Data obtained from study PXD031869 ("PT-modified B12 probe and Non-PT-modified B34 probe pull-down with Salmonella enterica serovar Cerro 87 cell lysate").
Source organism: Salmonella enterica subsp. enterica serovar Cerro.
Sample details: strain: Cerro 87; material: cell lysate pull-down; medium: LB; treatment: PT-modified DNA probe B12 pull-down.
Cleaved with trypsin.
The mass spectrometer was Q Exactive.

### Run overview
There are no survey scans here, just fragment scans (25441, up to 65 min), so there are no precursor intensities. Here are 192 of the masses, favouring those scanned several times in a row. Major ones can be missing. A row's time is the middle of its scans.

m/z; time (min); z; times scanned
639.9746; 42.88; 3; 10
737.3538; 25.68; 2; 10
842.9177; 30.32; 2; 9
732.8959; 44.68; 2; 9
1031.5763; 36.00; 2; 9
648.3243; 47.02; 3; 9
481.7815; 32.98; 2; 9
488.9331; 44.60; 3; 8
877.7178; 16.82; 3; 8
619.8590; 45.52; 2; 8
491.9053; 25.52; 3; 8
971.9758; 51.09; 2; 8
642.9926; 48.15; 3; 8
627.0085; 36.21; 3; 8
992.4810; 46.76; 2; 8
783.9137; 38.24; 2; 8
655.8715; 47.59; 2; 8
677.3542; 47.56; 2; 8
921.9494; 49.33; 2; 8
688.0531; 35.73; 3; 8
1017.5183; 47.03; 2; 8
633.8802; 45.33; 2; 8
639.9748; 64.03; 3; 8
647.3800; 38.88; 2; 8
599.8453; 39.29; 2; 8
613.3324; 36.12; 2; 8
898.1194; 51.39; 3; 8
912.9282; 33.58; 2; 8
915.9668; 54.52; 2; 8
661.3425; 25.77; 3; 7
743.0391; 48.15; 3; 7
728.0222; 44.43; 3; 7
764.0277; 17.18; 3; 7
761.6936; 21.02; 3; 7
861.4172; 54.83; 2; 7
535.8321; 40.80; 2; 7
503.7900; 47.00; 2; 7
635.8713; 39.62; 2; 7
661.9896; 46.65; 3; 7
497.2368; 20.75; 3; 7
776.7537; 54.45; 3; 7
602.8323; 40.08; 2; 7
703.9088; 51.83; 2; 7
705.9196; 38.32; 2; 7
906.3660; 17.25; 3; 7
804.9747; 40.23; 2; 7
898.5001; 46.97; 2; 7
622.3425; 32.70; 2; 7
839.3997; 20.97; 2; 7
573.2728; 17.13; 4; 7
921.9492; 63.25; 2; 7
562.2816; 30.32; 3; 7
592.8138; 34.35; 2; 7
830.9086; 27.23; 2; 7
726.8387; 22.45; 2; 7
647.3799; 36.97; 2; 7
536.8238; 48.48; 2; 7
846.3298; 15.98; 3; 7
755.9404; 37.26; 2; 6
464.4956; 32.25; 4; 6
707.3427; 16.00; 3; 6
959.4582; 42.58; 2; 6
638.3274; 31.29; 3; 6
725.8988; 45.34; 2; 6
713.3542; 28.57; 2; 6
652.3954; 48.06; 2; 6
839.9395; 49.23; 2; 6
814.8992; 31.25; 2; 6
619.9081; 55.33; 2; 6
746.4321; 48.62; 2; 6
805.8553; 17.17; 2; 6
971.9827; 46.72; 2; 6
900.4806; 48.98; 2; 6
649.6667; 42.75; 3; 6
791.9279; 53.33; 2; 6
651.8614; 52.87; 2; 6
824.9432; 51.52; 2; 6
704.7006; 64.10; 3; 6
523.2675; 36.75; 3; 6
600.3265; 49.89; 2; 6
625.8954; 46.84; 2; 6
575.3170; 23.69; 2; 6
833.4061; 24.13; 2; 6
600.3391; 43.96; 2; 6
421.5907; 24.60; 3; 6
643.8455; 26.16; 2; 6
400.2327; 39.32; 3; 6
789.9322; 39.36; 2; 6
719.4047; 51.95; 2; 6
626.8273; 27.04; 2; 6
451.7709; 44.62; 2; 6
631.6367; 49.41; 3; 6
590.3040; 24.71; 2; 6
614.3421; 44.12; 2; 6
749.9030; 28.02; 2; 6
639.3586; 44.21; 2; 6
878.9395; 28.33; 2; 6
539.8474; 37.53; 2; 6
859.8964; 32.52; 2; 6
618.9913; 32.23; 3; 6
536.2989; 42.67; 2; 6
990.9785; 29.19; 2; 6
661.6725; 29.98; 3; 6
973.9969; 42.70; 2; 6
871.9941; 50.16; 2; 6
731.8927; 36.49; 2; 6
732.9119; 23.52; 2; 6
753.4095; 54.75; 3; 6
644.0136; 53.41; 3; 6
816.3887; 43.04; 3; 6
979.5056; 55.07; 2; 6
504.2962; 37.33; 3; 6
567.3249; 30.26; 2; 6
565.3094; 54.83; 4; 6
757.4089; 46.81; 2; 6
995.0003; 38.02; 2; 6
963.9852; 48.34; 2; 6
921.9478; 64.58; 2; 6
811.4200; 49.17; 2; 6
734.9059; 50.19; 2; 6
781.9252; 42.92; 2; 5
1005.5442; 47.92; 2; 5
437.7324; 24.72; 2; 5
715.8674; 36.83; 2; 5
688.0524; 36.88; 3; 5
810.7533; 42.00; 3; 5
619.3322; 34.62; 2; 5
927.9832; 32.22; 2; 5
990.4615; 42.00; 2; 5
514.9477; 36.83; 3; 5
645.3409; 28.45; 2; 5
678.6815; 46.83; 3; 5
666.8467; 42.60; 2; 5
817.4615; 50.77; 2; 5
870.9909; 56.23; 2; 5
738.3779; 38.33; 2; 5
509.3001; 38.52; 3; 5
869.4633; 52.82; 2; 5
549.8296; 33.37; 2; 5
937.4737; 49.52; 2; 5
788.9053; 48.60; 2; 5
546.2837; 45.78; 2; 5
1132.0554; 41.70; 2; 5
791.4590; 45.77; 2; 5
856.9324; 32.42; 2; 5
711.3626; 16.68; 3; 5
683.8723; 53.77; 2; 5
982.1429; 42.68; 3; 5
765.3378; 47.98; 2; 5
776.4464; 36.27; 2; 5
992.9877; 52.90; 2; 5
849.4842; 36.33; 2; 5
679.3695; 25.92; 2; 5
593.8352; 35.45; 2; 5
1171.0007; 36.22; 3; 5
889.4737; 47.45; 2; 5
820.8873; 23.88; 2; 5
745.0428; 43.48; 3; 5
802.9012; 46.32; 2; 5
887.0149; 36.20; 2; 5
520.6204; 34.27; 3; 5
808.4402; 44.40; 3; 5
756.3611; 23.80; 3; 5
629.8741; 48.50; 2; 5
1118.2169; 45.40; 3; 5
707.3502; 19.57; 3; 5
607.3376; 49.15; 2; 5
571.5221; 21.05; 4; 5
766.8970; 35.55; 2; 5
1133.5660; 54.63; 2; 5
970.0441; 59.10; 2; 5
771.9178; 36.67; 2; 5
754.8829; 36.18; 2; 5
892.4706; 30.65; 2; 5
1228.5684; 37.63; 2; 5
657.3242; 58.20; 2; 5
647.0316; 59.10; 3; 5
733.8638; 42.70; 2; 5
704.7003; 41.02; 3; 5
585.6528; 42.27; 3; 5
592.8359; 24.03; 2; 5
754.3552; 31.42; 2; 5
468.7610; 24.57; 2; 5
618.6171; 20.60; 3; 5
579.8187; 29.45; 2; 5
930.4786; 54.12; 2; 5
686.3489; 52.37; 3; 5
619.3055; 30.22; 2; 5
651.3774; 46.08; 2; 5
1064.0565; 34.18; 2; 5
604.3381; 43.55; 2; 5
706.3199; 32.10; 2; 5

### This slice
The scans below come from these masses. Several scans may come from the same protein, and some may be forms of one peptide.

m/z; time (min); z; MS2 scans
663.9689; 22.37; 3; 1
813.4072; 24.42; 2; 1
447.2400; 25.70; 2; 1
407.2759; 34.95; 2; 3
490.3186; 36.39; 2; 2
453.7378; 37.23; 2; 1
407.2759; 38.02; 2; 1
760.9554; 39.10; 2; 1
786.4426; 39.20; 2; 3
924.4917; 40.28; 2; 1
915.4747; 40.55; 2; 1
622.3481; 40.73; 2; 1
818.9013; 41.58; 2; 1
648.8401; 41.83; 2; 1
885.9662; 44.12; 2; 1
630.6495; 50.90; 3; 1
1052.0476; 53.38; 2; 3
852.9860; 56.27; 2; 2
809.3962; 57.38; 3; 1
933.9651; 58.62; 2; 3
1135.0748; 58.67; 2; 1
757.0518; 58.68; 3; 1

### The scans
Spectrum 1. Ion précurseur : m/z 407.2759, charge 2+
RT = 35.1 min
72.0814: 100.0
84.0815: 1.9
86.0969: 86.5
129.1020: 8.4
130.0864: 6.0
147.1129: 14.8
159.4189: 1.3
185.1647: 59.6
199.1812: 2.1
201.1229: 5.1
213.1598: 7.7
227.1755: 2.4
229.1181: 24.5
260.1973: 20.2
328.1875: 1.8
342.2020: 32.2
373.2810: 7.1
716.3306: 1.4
Peak annotations: y1 +K 147.1129, y2 +I 260.1973, y3 +L 373.2810, b2 +VI 213.1598, b3 +D 328.1875, y1-H2O 129.1020, y1-NH3 130.0864, a2 185.1647, internal LL-CO 199.1812, internal ID-CO 201.1229, internal LL 227.1755, internal ID 229.1181, internal IDL 342.2020, V immonium 72.0814, K-NH3 immonium 84.0815, L/I immonium 86.0969
Peptide: VIDLLIK
Confidence in the match: 75%

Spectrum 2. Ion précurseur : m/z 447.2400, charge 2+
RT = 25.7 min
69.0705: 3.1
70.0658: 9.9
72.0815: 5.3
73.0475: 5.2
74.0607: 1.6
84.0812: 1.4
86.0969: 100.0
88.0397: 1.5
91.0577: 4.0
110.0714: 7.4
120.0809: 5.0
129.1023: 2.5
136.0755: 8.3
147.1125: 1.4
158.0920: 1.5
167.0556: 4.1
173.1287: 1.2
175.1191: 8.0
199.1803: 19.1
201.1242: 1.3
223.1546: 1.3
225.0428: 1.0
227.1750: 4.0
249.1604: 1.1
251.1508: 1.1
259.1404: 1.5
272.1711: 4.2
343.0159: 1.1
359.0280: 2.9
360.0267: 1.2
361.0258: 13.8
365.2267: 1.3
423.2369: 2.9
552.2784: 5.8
Peak annotations: y1 +R 175.1191, y3 +FT 423.2369, y4 +E 552.2784, b2 +IL 227.1750, y1-NH3 158.0920, y2-NH3 259.1404, a2 199.1803, T immonium 74.0607, L/I immonium 86.0969, D immonium 88.0397, F immonium 120.0809
Peptide: ILDEFTR
Confidence in the match: 40%
Source protein: ATP-dependent RNA helicase RhlB (rhlB, P0A2P0), if the peptide is right

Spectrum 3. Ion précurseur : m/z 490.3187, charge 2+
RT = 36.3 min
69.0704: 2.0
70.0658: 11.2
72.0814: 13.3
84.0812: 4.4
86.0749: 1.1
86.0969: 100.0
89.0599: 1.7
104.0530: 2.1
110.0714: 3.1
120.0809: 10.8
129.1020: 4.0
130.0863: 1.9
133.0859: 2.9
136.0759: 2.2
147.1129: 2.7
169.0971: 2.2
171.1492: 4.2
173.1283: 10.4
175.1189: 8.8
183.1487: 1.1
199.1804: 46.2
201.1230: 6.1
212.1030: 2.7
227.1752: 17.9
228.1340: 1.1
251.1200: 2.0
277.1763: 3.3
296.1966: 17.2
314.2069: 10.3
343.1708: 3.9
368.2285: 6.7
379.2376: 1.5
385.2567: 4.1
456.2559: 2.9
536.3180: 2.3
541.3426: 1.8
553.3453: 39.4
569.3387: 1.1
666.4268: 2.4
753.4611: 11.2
Peak annotations: y1 +R 175.1189, y3 +PL 385.2567, y5 +PA 553.3453, y5^2 277.1763, y6 +L 666.4268, y7 +S 753.4611, b2 +II 227.1752, b3 +S 314.2069, y3-NH3 368.2285, y5-NH3 536.3180, b3-H2O 296.1966, a2 199.1804, internal PA 169.0971, internal IS-CO 173.1283, internal IS 201.1230, P immonium 70.0658, L/I immonium 86.0969
Peptide: IISLPAPLR
Confidence in the match: 99%
Source protein: Glycerol-3-phosphate dehydrogenase (glpA, A0A2T9QC07)

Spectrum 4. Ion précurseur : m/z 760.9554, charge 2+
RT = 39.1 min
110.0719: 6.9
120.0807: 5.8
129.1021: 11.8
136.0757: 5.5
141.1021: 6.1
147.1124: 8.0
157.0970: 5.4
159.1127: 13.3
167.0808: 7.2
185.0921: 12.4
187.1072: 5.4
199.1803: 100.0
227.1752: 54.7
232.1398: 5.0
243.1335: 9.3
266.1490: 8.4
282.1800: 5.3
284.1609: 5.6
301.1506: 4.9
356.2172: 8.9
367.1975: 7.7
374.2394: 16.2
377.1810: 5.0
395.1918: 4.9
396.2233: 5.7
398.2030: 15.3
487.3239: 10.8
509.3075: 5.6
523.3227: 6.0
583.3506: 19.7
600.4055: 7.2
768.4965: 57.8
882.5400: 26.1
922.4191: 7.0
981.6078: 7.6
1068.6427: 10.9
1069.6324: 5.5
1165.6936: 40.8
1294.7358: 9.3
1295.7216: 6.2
Peak annotations: y1 +K 147.1124, y4 +GAV 374.2394, y5 +I 487.3239, y6 +L 600.4055, y8 +PA 768.4965, y9 +N 882.5400, y10 +V 981.6078, y11 +S 1068.6427, y12 +P 1165.6936, y12^2 583.3506, y13 +E 1294.7358, b2 +II 227.1752, b3 +E 356.2172, y1-H2O 129.1021, a2 199.1803, internal PS-CO 157.0970, internal SV-CO 159.1127, internal PS-H2O 167.0808, internal PS 185.0921, internal SV 187.1072, internal IE 243.1335, internal PSV-H2O 266.1490, internal PAL 282.1800, internal PSV 284.1609, internal SVN 301.1506, internal NPAL 396.2233, internal PSVN 398.2030, internal PALIGA 523.3227
Peptide: IIEPSVNPALIGAVK
Confidence in the match: 99%
Source protein: Glycerol-3-phosphate dehydrogenase (glpA, A0A2T9QC07)

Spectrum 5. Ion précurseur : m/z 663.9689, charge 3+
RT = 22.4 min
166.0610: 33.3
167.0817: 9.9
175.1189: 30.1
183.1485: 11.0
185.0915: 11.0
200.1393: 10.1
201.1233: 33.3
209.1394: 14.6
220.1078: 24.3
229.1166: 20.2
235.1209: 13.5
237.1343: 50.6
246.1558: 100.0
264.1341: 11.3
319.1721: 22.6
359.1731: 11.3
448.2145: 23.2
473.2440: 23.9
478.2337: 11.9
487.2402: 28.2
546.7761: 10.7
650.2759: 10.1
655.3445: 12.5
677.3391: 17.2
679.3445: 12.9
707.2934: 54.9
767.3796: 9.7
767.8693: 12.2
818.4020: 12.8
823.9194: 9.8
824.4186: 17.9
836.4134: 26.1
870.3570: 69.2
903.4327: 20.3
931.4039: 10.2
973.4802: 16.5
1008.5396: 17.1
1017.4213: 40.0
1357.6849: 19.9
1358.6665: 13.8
Peak annotations: y1 +R 175.1189, y2 +A 246.1558, y4 +SD 448.2145, y6 +SD 650.2759, y7 +G 707.2934, y8 +Y 870.3570, y9 +F 1017.4213, y17^2 931.4039, b8 836.4134, b9 +H 973.4802, b9^2 487.2402, b8-H2O 818.4020, b9-H2O^2 478.2337
Peptide: KGLAEYSSHFYGSDSDAR
Confidence in the match: 99%
Source protein: Ribosomal RNA large subunit methyltransferase K/L (rlmL, Q8ZQ73)

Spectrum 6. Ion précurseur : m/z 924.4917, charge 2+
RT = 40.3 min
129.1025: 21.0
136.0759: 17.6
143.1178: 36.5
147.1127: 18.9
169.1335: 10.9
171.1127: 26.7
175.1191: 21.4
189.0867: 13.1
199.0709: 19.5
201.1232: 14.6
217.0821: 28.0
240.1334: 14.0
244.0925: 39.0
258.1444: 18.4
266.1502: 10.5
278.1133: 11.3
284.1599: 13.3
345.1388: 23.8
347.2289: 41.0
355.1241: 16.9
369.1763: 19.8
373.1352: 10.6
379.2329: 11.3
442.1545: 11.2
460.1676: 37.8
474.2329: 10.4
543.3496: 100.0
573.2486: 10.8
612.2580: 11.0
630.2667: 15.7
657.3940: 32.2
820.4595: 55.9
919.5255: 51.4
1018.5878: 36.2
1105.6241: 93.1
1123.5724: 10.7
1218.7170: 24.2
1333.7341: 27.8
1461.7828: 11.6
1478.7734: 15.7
Peak annotations: y1 +K 147.1127, y3 +SI 347.2289, y5 +PV 543.3496, y6 +N 657.3940, y7 +Y 820.4595, y8 +V 919.5255, y9 +V 1018.5878, y10 +S 1105.6241, y11 +I 1218.7170, y12 +D 1333.7341, y13 +Q 1461.7828, b2 +GI 171.1127, b3 +S 258.1444, b6 +EQD 630.2667, y1-H2O 129.1025, b3-H2O 240.1334, b4-H2O 369.1763, b6-H2O 612.2580, a2 143.1178, internal SE-CO 189.0867, internal SE-H2O 199.0709, internal IS 201.1232, internal SE 217.0821, internal QD 244.0925, internal PVS-H2O 266.1502, internal YN 278.1133, internal PVS 284.1599, internal SEQ 345.1388, internal EQD-H2O 355.1241, internal EQD 373.1352, internal SEQD 460.1676, internal VYNP 474.2329, Y immonium 136.0759
Peptide: GISEQDISVVYNPVSIK
Confidence in the match: 99%
Source protein: Lipopolysaccharide 1,6-galactosyltransferase (waaB, A0A2T9Q9Y1)

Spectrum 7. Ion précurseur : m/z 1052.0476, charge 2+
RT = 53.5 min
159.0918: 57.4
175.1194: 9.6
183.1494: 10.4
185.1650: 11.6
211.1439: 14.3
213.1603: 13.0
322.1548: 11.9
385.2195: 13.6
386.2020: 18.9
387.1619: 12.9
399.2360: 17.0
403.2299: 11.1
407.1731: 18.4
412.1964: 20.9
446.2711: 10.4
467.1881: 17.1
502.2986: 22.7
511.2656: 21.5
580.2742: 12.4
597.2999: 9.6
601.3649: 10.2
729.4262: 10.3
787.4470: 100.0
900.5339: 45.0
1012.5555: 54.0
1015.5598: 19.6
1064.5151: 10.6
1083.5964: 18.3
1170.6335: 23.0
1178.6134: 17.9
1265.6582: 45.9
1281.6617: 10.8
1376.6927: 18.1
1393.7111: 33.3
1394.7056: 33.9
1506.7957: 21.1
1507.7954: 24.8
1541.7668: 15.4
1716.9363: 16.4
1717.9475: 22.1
Peak annotations: y3 +QQK 403.2299, y4 +V 502.2986, y5 +V 601.3649, y6 +Q 729.4262, y8 +PW 1012.5555, y9 +A 1083.5964, y10 +S 1170.6335, y13 +GWQ 1541.7668, b2 +VI 213.1603, b3 +W 399.2360, y3-H2O 385.2195, y3-NH3 386.2020, y11-NH3 1281.6617, a2 185.1650, internal WYG 407.1731, internal PWQ 412.1964, internal PWQV 511.2656, W immonium 159.0918
Peptide: VIWYGWQSAPWQVVQQK
Confidence in the match: 99%
Source protein: Lipopolysaccharide 1,6-galactosyltransferase (waaB, A0A2T9Q9Y1)

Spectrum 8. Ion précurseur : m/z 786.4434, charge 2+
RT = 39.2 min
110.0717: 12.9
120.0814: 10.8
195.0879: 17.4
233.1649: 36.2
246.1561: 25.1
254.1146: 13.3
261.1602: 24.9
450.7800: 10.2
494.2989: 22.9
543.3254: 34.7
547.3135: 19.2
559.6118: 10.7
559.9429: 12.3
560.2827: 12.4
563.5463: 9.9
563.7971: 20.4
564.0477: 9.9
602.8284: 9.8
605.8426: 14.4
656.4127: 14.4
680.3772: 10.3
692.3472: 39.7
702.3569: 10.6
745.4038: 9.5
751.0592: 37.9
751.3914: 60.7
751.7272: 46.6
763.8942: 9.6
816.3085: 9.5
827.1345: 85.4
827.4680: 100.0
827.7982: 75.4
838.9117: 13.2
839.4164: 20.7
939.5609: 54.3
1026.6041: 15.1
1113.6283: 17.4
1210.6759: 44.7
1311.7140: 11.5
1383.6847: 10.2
Peak annotations: none
Peptide: none found

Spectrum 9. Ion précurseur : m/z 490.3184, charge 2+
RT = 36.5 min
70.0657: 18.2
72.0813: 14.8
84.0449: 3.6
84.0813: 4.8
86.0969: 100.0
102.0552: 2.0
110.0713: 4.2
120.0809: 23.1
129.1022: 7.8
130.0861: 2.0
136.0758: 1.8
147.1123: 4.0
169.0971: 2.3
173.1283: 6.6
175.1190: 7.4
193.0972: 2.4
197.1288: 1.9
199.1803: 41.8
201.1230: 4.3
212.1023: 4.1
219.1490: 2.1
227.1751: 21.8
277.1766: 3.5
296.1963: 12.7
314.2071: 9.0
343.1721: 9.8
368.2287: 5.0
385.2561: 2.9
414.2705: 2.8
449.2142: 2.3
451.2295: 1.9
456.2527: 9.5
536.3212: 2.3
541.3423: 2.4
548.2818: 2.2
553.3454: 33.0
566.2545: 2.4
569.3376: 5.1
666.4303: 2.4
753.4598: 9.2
The same precursor as scan 3 and at about the same time. Shared peaks include scan 3's b2, b3, y1, y3, y5, y5^2, y6 and y7.
Peak annotations: y1 +R 175.1190, y3 +PL 385.2561, y5 +PA 553.3454, y5^2 277.1766, y6 +L 666.4303, y7 +S 753.4598, b2 +II 227.1751, b3 +S 314.2071, y3-NH3 368.2287, y5-NH3 536.3212, b3-H2O 296.1963, a2 199.1803, internal PA 169.0971, internal IS-CO 173.1283, internal IS 201.1230, P immonium 70.0657, L/I immonium 86.0969
Peptide: IISLPAPLR
Confidence in the match: 99%
Source protein: Glycerol-3-phosphate dehydrogenase (glpA, A0A2T9QC07)

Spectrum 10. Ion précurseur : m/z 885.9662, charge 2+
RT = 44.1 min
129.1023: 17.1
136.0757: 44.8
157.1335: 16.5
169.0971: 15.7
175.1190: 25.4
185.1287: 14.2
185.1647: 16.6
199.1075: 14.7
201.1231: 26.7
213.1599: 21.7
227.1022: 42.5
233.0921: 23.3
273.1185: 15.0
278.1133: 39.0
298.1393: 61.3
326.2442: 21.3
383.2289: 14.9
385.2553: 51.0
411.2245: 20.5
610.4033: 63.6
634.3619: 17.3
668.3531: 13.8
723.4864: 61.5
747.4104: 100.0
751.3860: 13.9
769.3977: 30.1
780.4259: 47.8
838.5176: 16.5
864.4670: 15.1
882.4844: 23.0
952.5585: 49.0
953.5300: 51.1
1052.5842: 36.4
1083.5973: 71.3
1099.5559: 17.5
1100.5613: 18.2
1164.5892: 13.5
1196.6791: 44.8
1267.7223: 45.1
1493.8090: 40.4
Peak annotations: y1 +R 175.1190, y3 +PL 385.2553, y5 +PK 610.4033, y6 +L 723.4864, y7 +D 838.5176, y8 +N 952.5585, y9 +M 1083.5973, y10 +L 1196.6791, y11 +A 1267.7223, y11^2 634.3619, y13 +PE 1493.8090, y13^2 747.4104, b2 +YN 278.1133, internal AL-CO 157.1335, internal AL 185.1287, internal PE-CO 199.1075, internal PE 227.1022, internal PEA 298.1393, internal PEAL 411.2245, Y immonium 136.0757
Peptide: YNPEALMNDLPKPLR
Confidence in the match: 99%
Source protein: ATP-dependent RNA helicase RhlB (rhlB, P0A2P0)

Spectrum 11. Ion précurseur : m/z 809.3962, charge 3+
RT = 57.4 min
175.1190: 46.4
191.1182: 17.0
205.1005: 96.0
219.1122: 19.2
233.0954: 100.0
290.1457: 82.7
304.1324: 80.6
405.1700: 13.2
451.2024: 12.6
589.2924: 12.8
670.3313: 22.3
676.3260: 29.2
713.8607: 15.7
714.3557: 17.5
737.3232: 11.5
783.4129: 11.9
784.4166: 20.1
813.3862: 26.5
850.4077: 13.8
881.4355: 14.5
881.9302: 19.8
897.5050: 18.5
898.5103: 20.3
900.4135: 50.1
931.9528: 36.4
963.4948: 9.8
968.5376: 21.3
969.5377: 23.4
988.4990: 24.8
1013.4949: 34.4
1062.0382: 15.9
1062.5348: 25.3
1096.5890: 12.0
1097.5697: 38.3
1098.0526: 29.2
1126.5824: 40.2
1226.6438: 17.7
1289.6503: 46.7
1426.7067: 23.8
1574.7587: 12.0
Peak annotations: y1 +R 175.1190, y2 +D 290.1457, y3 +D 405.1700, y5 +AI 589.2924, y6 +S 676.3260, y7 +H 813.3862, y8 +S 900.4135, y9 +L 1013.4949, y10 +L 1126.5824, y11 +Y 1289.6503, y12 +H 1426.7067, y12^2 713.8607, y15^2 +STF 881.4355, y16^2 +T 931.9528, y17^2 +L 988.4990, y18^2 +F 1062.0382, b2 +TM 233.0954, b3 +A 304.1324, b4 +F 451.2024, a2 205.1005, internal AF-CO 191.1182, internal AF 219.1122, y12^2 13C 714.3557, y15^2 13C 881.9302, y18^2 13C 1062.5348
Peptide: TMAFLTSTFHYLLSHSAIDDR
Confidence in the match: 99%
Source protein: a variant or close relative of ATP-dependent RNA helicase RhlB (rhlB, P0A2P0)

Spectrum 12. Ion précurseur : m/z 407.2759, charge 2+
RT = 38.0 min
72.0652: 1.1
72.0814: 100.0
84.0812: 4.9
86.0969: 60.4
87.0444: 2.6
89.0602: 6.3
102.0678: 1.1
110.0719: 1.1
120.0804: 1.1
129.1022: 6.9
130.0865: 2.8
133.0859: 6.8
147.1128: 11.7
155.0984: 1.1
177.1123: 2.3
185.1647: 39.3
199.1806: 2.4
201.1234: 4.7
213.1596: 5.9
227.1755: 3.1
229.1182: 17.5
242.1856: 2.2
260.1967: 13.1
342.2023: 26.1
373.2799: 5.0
Peak annotations: y1 +K 147.1128, y2 +I 260.1967, y3 +L 373.2799, b2 +VI 213.1596, y1-H2O 129.1022, y1-NH3 130.0865, y2-H2O 242.1856, a2 185.1647, internal LL-CO 199.1806, internal ID-CO 201.1234, internal LL 227.1755, internal ID 229.1182, internal IDL 342.2023, V immonium 72.0814, K-NH3 immonium 84.0812, L/I immonium 86.0969
Peptide: VIDLLIK
Confidence in the match: 55%

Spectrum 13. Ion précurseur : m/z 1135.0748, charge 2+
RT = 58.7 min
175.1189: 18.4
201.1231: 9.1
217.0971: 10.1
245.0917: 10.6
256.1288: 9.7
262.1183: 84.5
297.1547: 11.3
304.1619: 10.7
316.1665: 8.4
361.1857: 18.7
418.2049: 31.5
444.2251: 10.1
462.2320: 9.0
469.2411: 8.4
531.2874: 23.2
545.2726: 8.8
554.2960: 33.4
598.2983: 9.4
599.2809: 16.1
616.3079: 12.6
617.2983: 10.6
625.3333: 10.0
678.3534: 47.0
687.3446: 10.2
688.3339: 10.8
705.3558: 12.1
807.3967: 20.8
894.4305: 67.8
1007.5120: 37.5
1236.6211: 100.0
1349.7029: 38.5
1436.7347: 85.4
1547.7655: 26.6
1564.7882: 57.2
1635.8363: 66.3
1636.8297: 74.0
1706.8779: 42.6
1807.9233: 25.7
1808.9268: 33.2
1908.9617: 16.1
Peak annotations: y1 +R 175.1189, y2 +E 304.1619, y3 +N 418.2049, y4 +L 531.2874, y5 +F 678.3534, y6 +E 807.3967, y7 +S 894.4305, y8 +L 1007.5120, y10 +TQ 1236.6211, y11 +I 1349.7029, y12 +S 1436.7347, y13 +Q 1564.7882, y14 +A 1635.8363, y15 +A 1706.8779, y16 +T 1807.9233, y17 +T 1908.9617, b2 +FN 262.1183, b3 +V 361.1857, b4 +T 462.2320, b7 +TAA 705.3558, y13-NH3 1547.7655, b2-NH3 245.0917, b4-H2O 444.2251, b5-H2O 545.2726, b6-H2O 616.3079, b6-NH3 617.2983, b7-H2O 687.3446, b7-NH3 688.3339, internal VT 201.1231, y14 13C 1636.8297, y16 13C 1808.9268
Peptide: FNVTTAAQSITQLSEFLNER
Confidence in the match: 99%
Source protein: Glycerol-3-phosphate dehydrogenase (glpA, A0A2T9QC07)

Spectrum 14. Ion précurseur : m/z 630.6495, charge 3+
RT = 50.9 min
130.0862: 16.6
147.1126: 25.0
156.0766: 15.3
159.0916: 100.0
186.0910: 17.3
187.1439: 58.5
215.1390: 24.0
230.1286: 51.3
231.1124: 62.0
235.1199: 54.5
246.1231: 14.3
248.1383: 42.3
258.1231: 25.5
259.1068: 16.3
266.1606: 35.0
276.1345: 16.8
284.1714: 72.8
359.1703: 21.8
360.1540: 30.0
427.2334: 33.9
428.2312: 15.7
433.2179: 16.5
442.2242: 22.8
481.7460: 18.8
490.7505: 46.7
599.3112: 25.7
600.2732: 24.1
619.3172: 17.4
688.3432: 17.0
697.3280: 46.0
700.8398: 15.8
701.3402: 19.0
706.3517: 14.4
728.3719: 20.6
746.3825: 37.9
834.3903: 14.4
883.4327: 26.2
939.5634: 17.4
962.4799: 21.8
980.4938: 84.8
Peak annotations: y1 +K 147.1126, y2 +H 284.1714, y5 +SLD 599.3112, y6 +F 746.3825, y7 +H 883.4327, y7^2 442.2242, y8 +P 980.4938, y8^2 490.7505, y11^2 +FSW 700.8398, b2 +QF 276.1345, y1-NH3 130.0862, y2-H2O 266.1606, y6-H2O 728.3719, y7-H2O^2 433.2179, y8-H2O 962.4799, y8-H2O^2 481.7460, b2-H2O 258.1231, b2-NH3 259.1068, b3-H2O 359.1703, b3-NH3 360.1540, b5-H2O 619.3172, b6-H2O 706.3517, a2 248.1383, internal TI-CO 187.1439, internal TI 215.1390, internal PH 235.1199, internal PHFSLD 697.3280, W immonium 159.0916, y11^2 13C 701.3402
Peptide: QFTIFSWPHFSLDHK
Confidence in the match: 99%
Source protein: Lipopolysaccharide 1,6-galactosyltransferase (waaB, A0A2T9Q9Y1)

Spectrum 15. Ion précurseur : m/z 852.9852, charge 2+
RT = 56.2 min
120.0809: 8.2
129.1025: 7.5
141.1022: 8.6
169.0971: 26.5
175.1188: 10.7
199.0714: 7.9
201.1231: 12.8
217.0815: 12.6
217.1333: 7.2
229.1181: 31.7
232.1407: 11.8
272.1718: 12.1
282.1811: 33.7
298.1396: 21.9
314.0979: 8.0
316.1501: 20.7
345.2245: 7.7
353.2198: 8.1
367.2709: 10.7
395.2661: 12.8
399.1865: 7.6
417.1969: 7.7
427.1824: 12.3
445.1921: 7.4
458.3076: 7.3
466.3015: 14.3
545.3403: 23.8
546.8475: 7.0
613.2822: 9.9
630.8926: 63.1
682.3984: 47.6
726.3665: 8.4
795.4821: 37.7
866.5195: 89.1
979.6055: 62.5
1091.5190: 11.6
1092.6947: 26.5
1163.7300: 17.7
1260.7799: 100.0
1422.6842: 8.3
Peak annotations: y1 +R 175.1188, y2 +G 232.1407, y3 +L 345.2245, y4 +L 458.3076, y5 +S 545.3403, y6 +H 682.3984, y7 +L 795.4821, y8 +A 866.5195, y9 +I 979.6055, y10 +L 1092.6947, y10^2 546.8475, y11 +A 1163.7300, y12 +P 1260.7799, y12^2 630.8926, b2 +LD 229.1181, b3 +S 316.1501, b4 +E 445.1921, b6 +PA 613.2822, b7 +L 726.3665, b3-H2O 298.1396, b4-H2O 427.1824, a2 201.1231, a4 417.1969, internal PA-CO 141.1022, internal PA 169.0971, internal SE-H2O 199.0714, internal SE 217.0815, internal PAL 282.1811, internal PALI 395.2661, internal PALIA 466.3015
Peptide: LDSEPALIALHSLLGR
Confidence in the match: 99%
Source protein: Ribosomal RNA large subunit methyltransferase K/L (rlmL, Q8ZQ73)

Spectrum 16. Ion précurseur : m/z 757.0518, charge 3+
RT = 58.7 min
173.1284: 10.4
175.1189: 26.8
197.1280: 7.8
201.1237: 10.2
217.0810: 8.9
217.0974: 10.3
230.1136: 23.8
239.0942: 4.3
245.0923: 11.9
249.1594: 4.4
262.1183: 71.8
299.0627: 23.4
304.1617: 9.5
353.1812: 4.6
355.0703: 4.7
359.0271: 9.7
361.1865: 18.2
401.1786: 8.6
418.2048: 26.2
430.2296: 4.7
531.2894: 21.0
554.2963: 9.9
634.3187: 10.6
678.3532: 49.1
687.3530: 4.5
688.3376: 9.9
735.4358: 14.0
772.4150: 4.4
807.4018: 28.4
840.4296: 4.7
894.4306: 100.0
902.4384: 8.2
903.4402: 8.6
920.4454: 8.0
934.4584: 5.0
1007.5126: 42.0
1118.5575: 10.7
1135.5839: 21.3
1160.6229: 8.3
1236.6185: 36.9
Same neutral mass as scan 13, at another charge and at about the same time. The peaks in common include scan 13's y2, y3, y4, y5, y6, y7, y8 and y10.
Peak annotations: y1 +R 175.1189, y2 +E 304.1617, y3 +N 418.2048, y4 +L 531.2894, y5 +F 678.3532, y6 +E 807.4018, y7 +S 894.4306, y8 +L 1007.5126, y9 +Q 1135.5839, y10 +T 1236.6185, b2 +FN 262.1183, b3 +V 361.1865, b6 +TTA 634.3187, b9 +AQS 920.4454, y3-NH3 401.1786, y9-NH3 1118.5575, b2-NH3 245.0923, b7-H2O 687.3530, b7-NH3 688.3376, b9-H2O 902.4384, internal VT-CO 173.1284, internal VT 201.1237, internal SE 217.0810, internal TQ 230.1136, internal QSIT 430.2296, b9-H2O 13C 903.4402
Peptide: FNVTTAAQSITQLSEFLNER
Confidence in the match: 99%
Source protein: Glycerol-3-phosphate dehydrogenase (glpA, A0A2T9QC07)

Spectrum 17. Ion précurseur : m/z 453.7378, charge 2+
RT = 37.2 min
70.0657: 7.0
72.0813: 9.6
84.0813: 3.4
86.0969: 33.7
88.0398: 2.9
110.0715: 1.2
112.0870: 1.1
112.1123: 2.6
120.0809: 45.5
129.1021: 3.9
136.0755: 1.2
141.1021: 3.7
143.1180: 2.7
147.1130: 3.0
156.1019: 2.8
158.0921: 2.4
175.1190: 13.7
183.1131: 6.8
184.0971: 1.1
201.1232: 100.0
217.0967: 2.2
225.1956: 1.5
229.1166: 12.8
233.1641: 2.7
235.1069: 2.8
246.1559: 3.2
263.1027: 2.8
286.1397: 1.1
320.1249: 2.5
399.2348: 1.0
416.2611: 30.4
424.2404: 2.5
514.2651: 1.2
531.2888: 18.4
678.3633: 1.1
Peak annotations: y1 +R 175.1190, y2 +A 246.1559, y4 +GL 416.2611, y5 +D 531.2888, y6 +F 678.3633, b2 +DL 229.1166, y1-NH3 158.0921, y4-NH3 399.2348, y5-NH3 514.2651, a1 88.0398, a2 201.1232, internal FD-CO 235.1069, internal FD 263.1027, internal DGL 286.1397, internal FDG 320.1249, L/I immonium 86.0969, R-NH3 immonium 112.0870, F immonium 120.0809
Peptide: DLFDGLAR
Confidence in the match: 99%
Source protein: Lipopolysaccharide 1,6-galactosyltransferase (waaB, A0A2T9Q9Y1)

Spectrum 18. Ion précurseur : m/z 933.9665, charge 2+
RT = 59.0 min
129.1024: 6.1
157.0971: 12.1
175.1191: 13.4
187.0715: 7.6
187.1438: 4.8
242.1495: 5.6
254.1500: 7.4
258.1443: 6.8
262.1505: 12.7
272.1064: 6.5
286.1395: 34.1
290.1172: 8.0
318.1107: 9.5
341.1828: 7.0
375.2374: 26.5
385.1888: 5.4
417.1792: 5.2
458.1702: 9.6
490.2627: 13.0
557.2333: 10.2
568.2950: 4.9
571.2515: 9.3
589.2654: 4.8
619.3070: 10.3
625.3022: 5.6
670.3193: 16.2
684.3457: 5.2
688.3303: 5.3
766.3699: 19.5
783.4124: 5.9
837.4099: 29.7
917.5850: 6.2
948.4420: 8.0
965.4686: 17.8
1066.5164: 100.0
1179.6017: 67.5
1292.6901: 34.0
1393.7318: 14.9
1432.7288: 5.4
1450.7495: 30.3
Peak annotations: none
Peptide: no confident match

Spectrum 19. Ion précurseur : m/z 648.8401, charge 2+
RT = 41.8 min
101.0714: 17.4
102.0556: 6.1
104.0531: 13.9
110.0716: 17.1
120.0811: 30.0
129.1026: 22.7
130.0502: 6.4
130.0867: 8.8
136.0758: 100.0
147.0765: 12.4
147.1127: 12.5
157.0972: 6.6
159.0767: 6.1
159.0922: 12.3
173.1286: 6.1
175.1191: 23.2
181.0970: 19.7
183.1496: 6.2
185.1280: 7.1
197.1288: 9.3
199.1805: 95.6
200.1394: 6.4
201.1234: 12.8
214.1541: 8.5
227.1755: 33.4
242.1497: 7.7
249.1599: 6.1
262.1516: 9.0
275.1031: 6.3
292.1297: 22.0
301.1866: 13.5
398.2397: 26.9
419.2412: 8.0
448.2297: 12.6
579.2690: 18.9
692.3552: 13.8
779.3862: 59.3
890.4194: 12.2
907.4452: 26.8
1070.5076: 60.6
Peak annotations: y1 +R 175.1191, y2 +S 262.1516, y3 +W 448.2297, y4 +M 579.2690, y5 +L 692.3552, y6 +S 779.3862, y7 +Q 907.4452, y8 +Y 1070.5076, b2 +LI 227.1755, y7-NH3 890.4194, a2 199.1805, internal SL-CO 173.1286, internal SL 201.1234, internal YQ 292.1297, Q immonium 101.0714, M immonium 104.0531, Y immonium 136.0758, W immonium 159.0922
Peptide: LIYQSLMWSR
Confidence in the match: 99%
Source protein: Ribosomal RNA large subunit methyltransferase K/L (rlmL, Q8ZQ73)

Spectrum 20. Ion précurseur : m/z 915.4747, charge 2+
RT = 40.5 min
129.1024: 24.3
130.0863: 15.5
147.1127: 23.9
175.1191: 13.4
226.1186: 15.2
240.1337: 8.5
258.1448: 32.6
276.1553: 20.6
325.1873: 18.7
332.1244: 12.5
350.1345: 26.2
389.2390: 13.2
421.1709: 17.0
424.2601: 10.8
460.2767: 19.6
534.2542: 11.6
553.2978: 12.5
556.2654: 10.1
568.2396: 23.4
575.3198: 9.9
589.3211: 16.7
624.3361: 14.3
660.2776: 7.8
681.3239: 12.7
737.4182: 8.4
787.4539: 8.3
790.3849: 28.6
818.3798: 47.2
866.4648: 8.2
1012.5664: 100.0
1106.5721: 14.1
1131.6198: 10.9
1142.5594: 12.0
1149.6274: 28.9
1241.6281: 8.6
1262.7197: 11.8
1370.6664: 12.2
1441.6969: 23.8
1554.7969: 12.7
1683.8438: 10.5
Peak annotations: y1 +K 147.1127, y2 +E 276.1553, y3 +L 389.2390, y4 +A 460.2767, y5 +E 589.3211, y7 +VV 787.4539, y9 +PQ 1012.5664, y10 +H 1149.6274, y10^2 575.3198, y11 +L 1262.7197, b3 +FSD 350.1345, b5 +FA 568.2396, b6 +L 681.3239, b7 +H 818.3798, b10 +PQV 1142.5594, b11 +V 1241.6281, b12 +E 1370.6664, b13 +A 1441.6969, b14 +L 1554.7969, b15 +E 1683.8438, y1-H2O 129.1024, y1-NH3 130.0863, y2-H2O 258.1448, y10-H2O 1131.6198, b3-H2O 332.1244, a7 790.3849, internal PQ 226.1186, internal PQV 325.1873, internal SDFA 421.1709, internal PQVVE 553.2978, internal PQVVEA 624.3361
Peptide: FSDFALHPQVVEALEK
Confidence in the match: 99%
Source protein: ATP-dependent RNA helicase RhlB (rhlB, P0A2P0)

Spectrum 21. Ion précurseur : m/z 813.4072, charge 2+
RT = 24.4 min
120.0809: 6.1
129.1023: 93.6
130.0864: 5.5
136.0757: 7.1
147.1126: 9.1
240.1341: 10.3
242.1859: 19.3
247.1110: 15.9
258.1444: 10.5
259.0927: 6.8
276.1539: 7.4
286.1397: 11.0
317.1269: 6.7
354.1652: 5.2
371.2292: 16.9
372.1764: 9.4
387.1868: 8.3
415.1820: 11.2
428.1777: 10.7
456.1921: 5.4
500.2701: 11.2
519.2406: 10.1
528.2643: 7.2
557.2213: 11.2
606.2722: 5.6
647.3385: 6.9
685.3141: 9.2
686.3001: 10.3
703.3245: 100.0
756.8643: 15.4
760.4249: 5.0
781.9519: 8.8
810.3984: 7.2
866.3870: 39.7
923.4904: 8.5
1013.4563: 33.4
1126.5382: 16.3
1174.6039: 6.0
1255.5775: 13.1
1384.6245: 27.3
Peak annotations: y1 +K 147.1126, y2 +E 276.1539, y4 +NE 519.2406, y5 +S 606.2722, y6 +P 703.3245, y7 +Y 866.3870, y8 +F 1013.4563, y9 +L 1126.5382, y10 +E 1255.5775, y11 +E 1384.6245, y12^2 +K 756.8643, b2 +IK 242.1859, b3 +E 371.2292, b4 +E 500.2701, b6 +LF 760.4249, b7 +Y 923.4904, y1-H2O 129.1023, y1-NH3 130.0864, y2-H2O 258.1444, y3-H2O 387.1868, y6-H2O 685.3141, y6-NH3 686.3001, internal EE 259.0927, internal EEL-H2O 354.1652, internal EEL 372.1764, internal PSNE 428.1777, internal PSNEE 557.2213, F immonium 120.0809, Y immonium 136.0757
Peptide: IKEELFYPSNEEK
Confidence in the match: 99%
Source protein: ATP-dependent RNA helicase RhlB (rhlB, P0A2P0)

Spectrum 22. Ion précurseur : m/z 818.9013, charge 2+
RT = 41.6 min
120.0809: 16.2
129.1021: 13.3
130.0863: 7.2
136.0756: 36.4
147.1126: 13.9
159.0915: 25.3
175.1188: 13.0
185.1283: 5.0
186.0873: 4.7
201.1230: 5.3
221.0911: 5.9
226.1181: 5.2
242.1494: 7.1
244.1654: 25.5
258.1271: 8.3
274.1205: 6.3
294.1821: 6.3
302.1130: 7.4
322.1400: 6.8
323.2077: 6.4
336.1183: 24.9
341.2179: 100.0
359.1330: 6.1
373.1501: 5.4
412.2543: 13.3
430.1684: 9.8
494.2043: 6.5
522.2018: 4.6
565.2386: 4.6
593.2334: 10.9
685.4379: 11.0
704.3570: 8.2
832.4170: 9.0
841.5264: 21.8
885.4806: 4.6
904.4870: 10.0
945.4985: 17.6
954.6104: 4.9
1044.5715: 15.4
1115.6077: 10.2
Peak annotations: y1 +K 147.1126, y2 +P 244.1654, y3 +P 341.2179, y4 +A 412.2543, y6 +EY 704.3570, y7 +Q 832.4170, y8 +I 945.4985, y9 +V 1044.5715, y10 +A 1115.6077, b2 +YG 221.0911, b3 +D 336.1183, b4 +W 522.2018, b5 +A 593.2334, y1-H2O 129.1021, y1-NH3 130.0863, y3-H2O 323.2077, a4 494.2043, a5 565.2386, internal IQ 242.1494, internal DW-CO 274.1205, internal DW 302.1130, internal GDW 359.1330, internal DWA 373.1501, internal GDWA 430.1684, Y immonium 136.0756, W immonium 159.0915
Peptide: YGDWAVIQEYAPPK
Confidence in the match: 99%
Source protein: Ribosomal RNA large subunit methyltransferase K/L (rlmL, Q8ZQ73)

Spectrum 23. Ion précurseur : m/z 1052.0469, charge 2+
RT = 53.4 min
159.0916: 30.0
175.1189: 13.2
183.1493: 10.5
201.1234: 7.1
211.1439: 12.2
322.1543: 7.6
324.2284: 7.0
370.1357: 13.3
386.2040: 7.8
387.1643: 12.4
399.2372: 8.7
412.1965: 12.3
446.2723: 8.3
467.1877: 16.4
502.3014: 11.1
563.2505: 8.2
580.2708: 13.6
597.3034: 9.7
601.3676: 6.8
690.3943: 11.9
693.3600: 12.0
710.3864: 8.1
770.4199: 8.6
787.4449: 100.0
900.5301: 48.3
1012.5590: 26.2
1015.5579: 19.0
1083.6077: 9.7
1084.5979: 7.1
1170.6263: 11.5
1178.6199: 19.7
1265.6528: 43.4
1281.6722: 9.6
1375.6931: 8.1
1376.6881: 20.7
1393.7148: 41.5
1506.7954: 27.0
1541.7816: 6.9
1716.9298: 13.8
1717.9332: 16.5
The same precursor as scan 7 and at about the same time. Recurring here: that scan's b3, y4, y5, y8, y9, y10 and y13.
Peak annotations: y4 502.3014, y5 +V 601.3676, y8 +PWQ 1012.5590, y9 +A 1083.6077, y10 +S 1170.6263, y13 +GWQ 1541.7816, b3 +VIW 399.2372, y3-NH3 386.2040, y11-NH3 1281.6722, W immonium 159.0916
Peptide: VIWYGWQSAPWQVVQQK
Confidence in the match: 90%
Source protein: Lipopolysaccharide 1,6-galactosyltransferase (waaB, A0A2T9Q9Y1)

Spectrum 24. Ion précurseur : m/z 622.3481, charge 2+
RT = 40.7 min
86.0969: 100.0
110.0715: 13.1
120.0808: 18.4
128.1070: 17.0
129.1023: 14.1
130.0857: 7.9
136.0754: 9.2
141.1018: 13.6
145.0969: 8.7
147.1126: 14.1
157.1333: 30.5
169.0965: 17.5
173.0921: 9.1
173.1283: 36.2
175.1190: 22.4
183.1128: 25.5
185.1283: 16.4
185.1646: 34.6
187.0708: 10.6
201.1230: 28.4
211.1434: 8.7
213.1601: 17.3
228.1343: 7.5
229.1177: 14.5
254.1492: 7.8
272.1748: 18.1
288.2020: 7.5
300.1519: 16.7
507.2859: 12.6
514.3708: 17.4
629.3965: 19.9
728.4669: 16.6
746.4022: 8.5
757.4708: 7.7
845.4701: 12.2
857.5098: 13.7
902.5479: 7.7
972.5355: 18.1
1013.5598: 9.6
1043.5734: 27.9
Peak annotations: y1 +R 175.1190, y2 +L 288.2020, y4 +IL 514.3708, y5 +D 629.3965, y6 +V 728.4669, y7 +E 857.5098, y8 +D 972.5355, y9 +A 1043.5734, b2 +VT 201.1230, b2-H2O 183.1128, b3-H2O 254.1492, a2 173.1283, internal TA-CO 145.0969, internal TA 173.0921, internal AD 187.0708, internal EV 229.1177, L/I immonium 86.0969
Peptide: VTADEVDILLR
Confidence in the match: 99%
Source protein: Glycerol-3-phosphate dehydrogenase (glpA, A0A2T9QC07)

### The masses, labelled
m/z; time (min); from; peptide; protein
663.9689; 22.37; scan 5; KGLAEYSSHFYGSDSDAR; rlmL
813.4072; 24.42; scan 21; IKEELFYPSNEEK; rhlB
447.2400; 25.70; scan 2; ILDEFTR (only a guess); rhlB, if the peptide is right
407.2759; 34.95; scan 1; VIDLLIK (uncertain); -
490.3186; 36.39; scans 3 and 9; IISLPAPLR; glpA
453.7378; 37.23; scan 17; DLFDGLAR; waaB
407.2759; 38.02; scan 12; VIDLLIK (uncertain); -
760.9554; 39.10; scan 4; IIEPSVNPALIGAVK; glpA
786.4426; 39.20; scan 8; unassigned; -
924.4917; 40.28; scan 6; GISEQDISVVYNPVSIK; waaB
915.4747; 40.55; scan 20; FSDFALHPQVVEALEK; rhlB
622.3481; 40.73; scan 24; VTADEVDILLR; glpA
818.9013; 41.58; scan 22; YGDWAVIQEYAPPK; rlmL
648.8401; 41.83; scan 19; LIYQSLMWSR; rlmL
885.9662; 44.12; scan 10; YNPEALMNDLPKPLR; rhlB
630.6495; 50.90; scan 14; QFTIFSWPHFSLDHK; waaB
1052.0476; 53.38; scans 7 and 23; VIWYGWQSAPWQVVQQK; waaB
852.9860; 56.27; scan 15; LDSEPALIALHSLLGR; rlmL
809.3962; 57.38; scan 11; TMAFLTSTFHYLLSHSAIDDR; a variant or close relative of rhlB
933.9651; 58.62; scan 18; unassigned; -
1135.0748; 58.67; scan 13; FNVTTAAQSITQLSEFLNER; glpA
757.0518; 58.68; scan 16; FNVTTAAQSITQLSEFLNER; glpA

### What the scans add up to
- Scans 3, 4, 9, 13, 16 and 24: 4 peptides of Glycerol-3-phosphate dehydrogenase (glpA, A0A2T9QC07). These scans cover residues 128-142, 283-293, 400-408 and 486-505 of its 542 residues.
- Scans 5, 15, 19 and 22: 4 peptides of Ribosomal RNA large subunit methyltransferase K/L (rlmL, Q8ZQ73). These scans cover residues 43-52, 249-266, 316-331 and 435-448 of its 702 residues.
- Scans 6, 7, 14, 17 and 23: 4 peptides of Lipopolysaccharide 1,6-galactosyltransferase (waaB, A0A2T9Q9Y1). These scans cover residues 111-125, 152-168, 199-206 and 238-254 of its 359 residues.
- Scans 10, 11, 20 and 21: 4 peptides of ATP-dependent RNA helicase RhlB (rhlB, P0A2P0) or of its close relatives. Scan 2 may belong here too.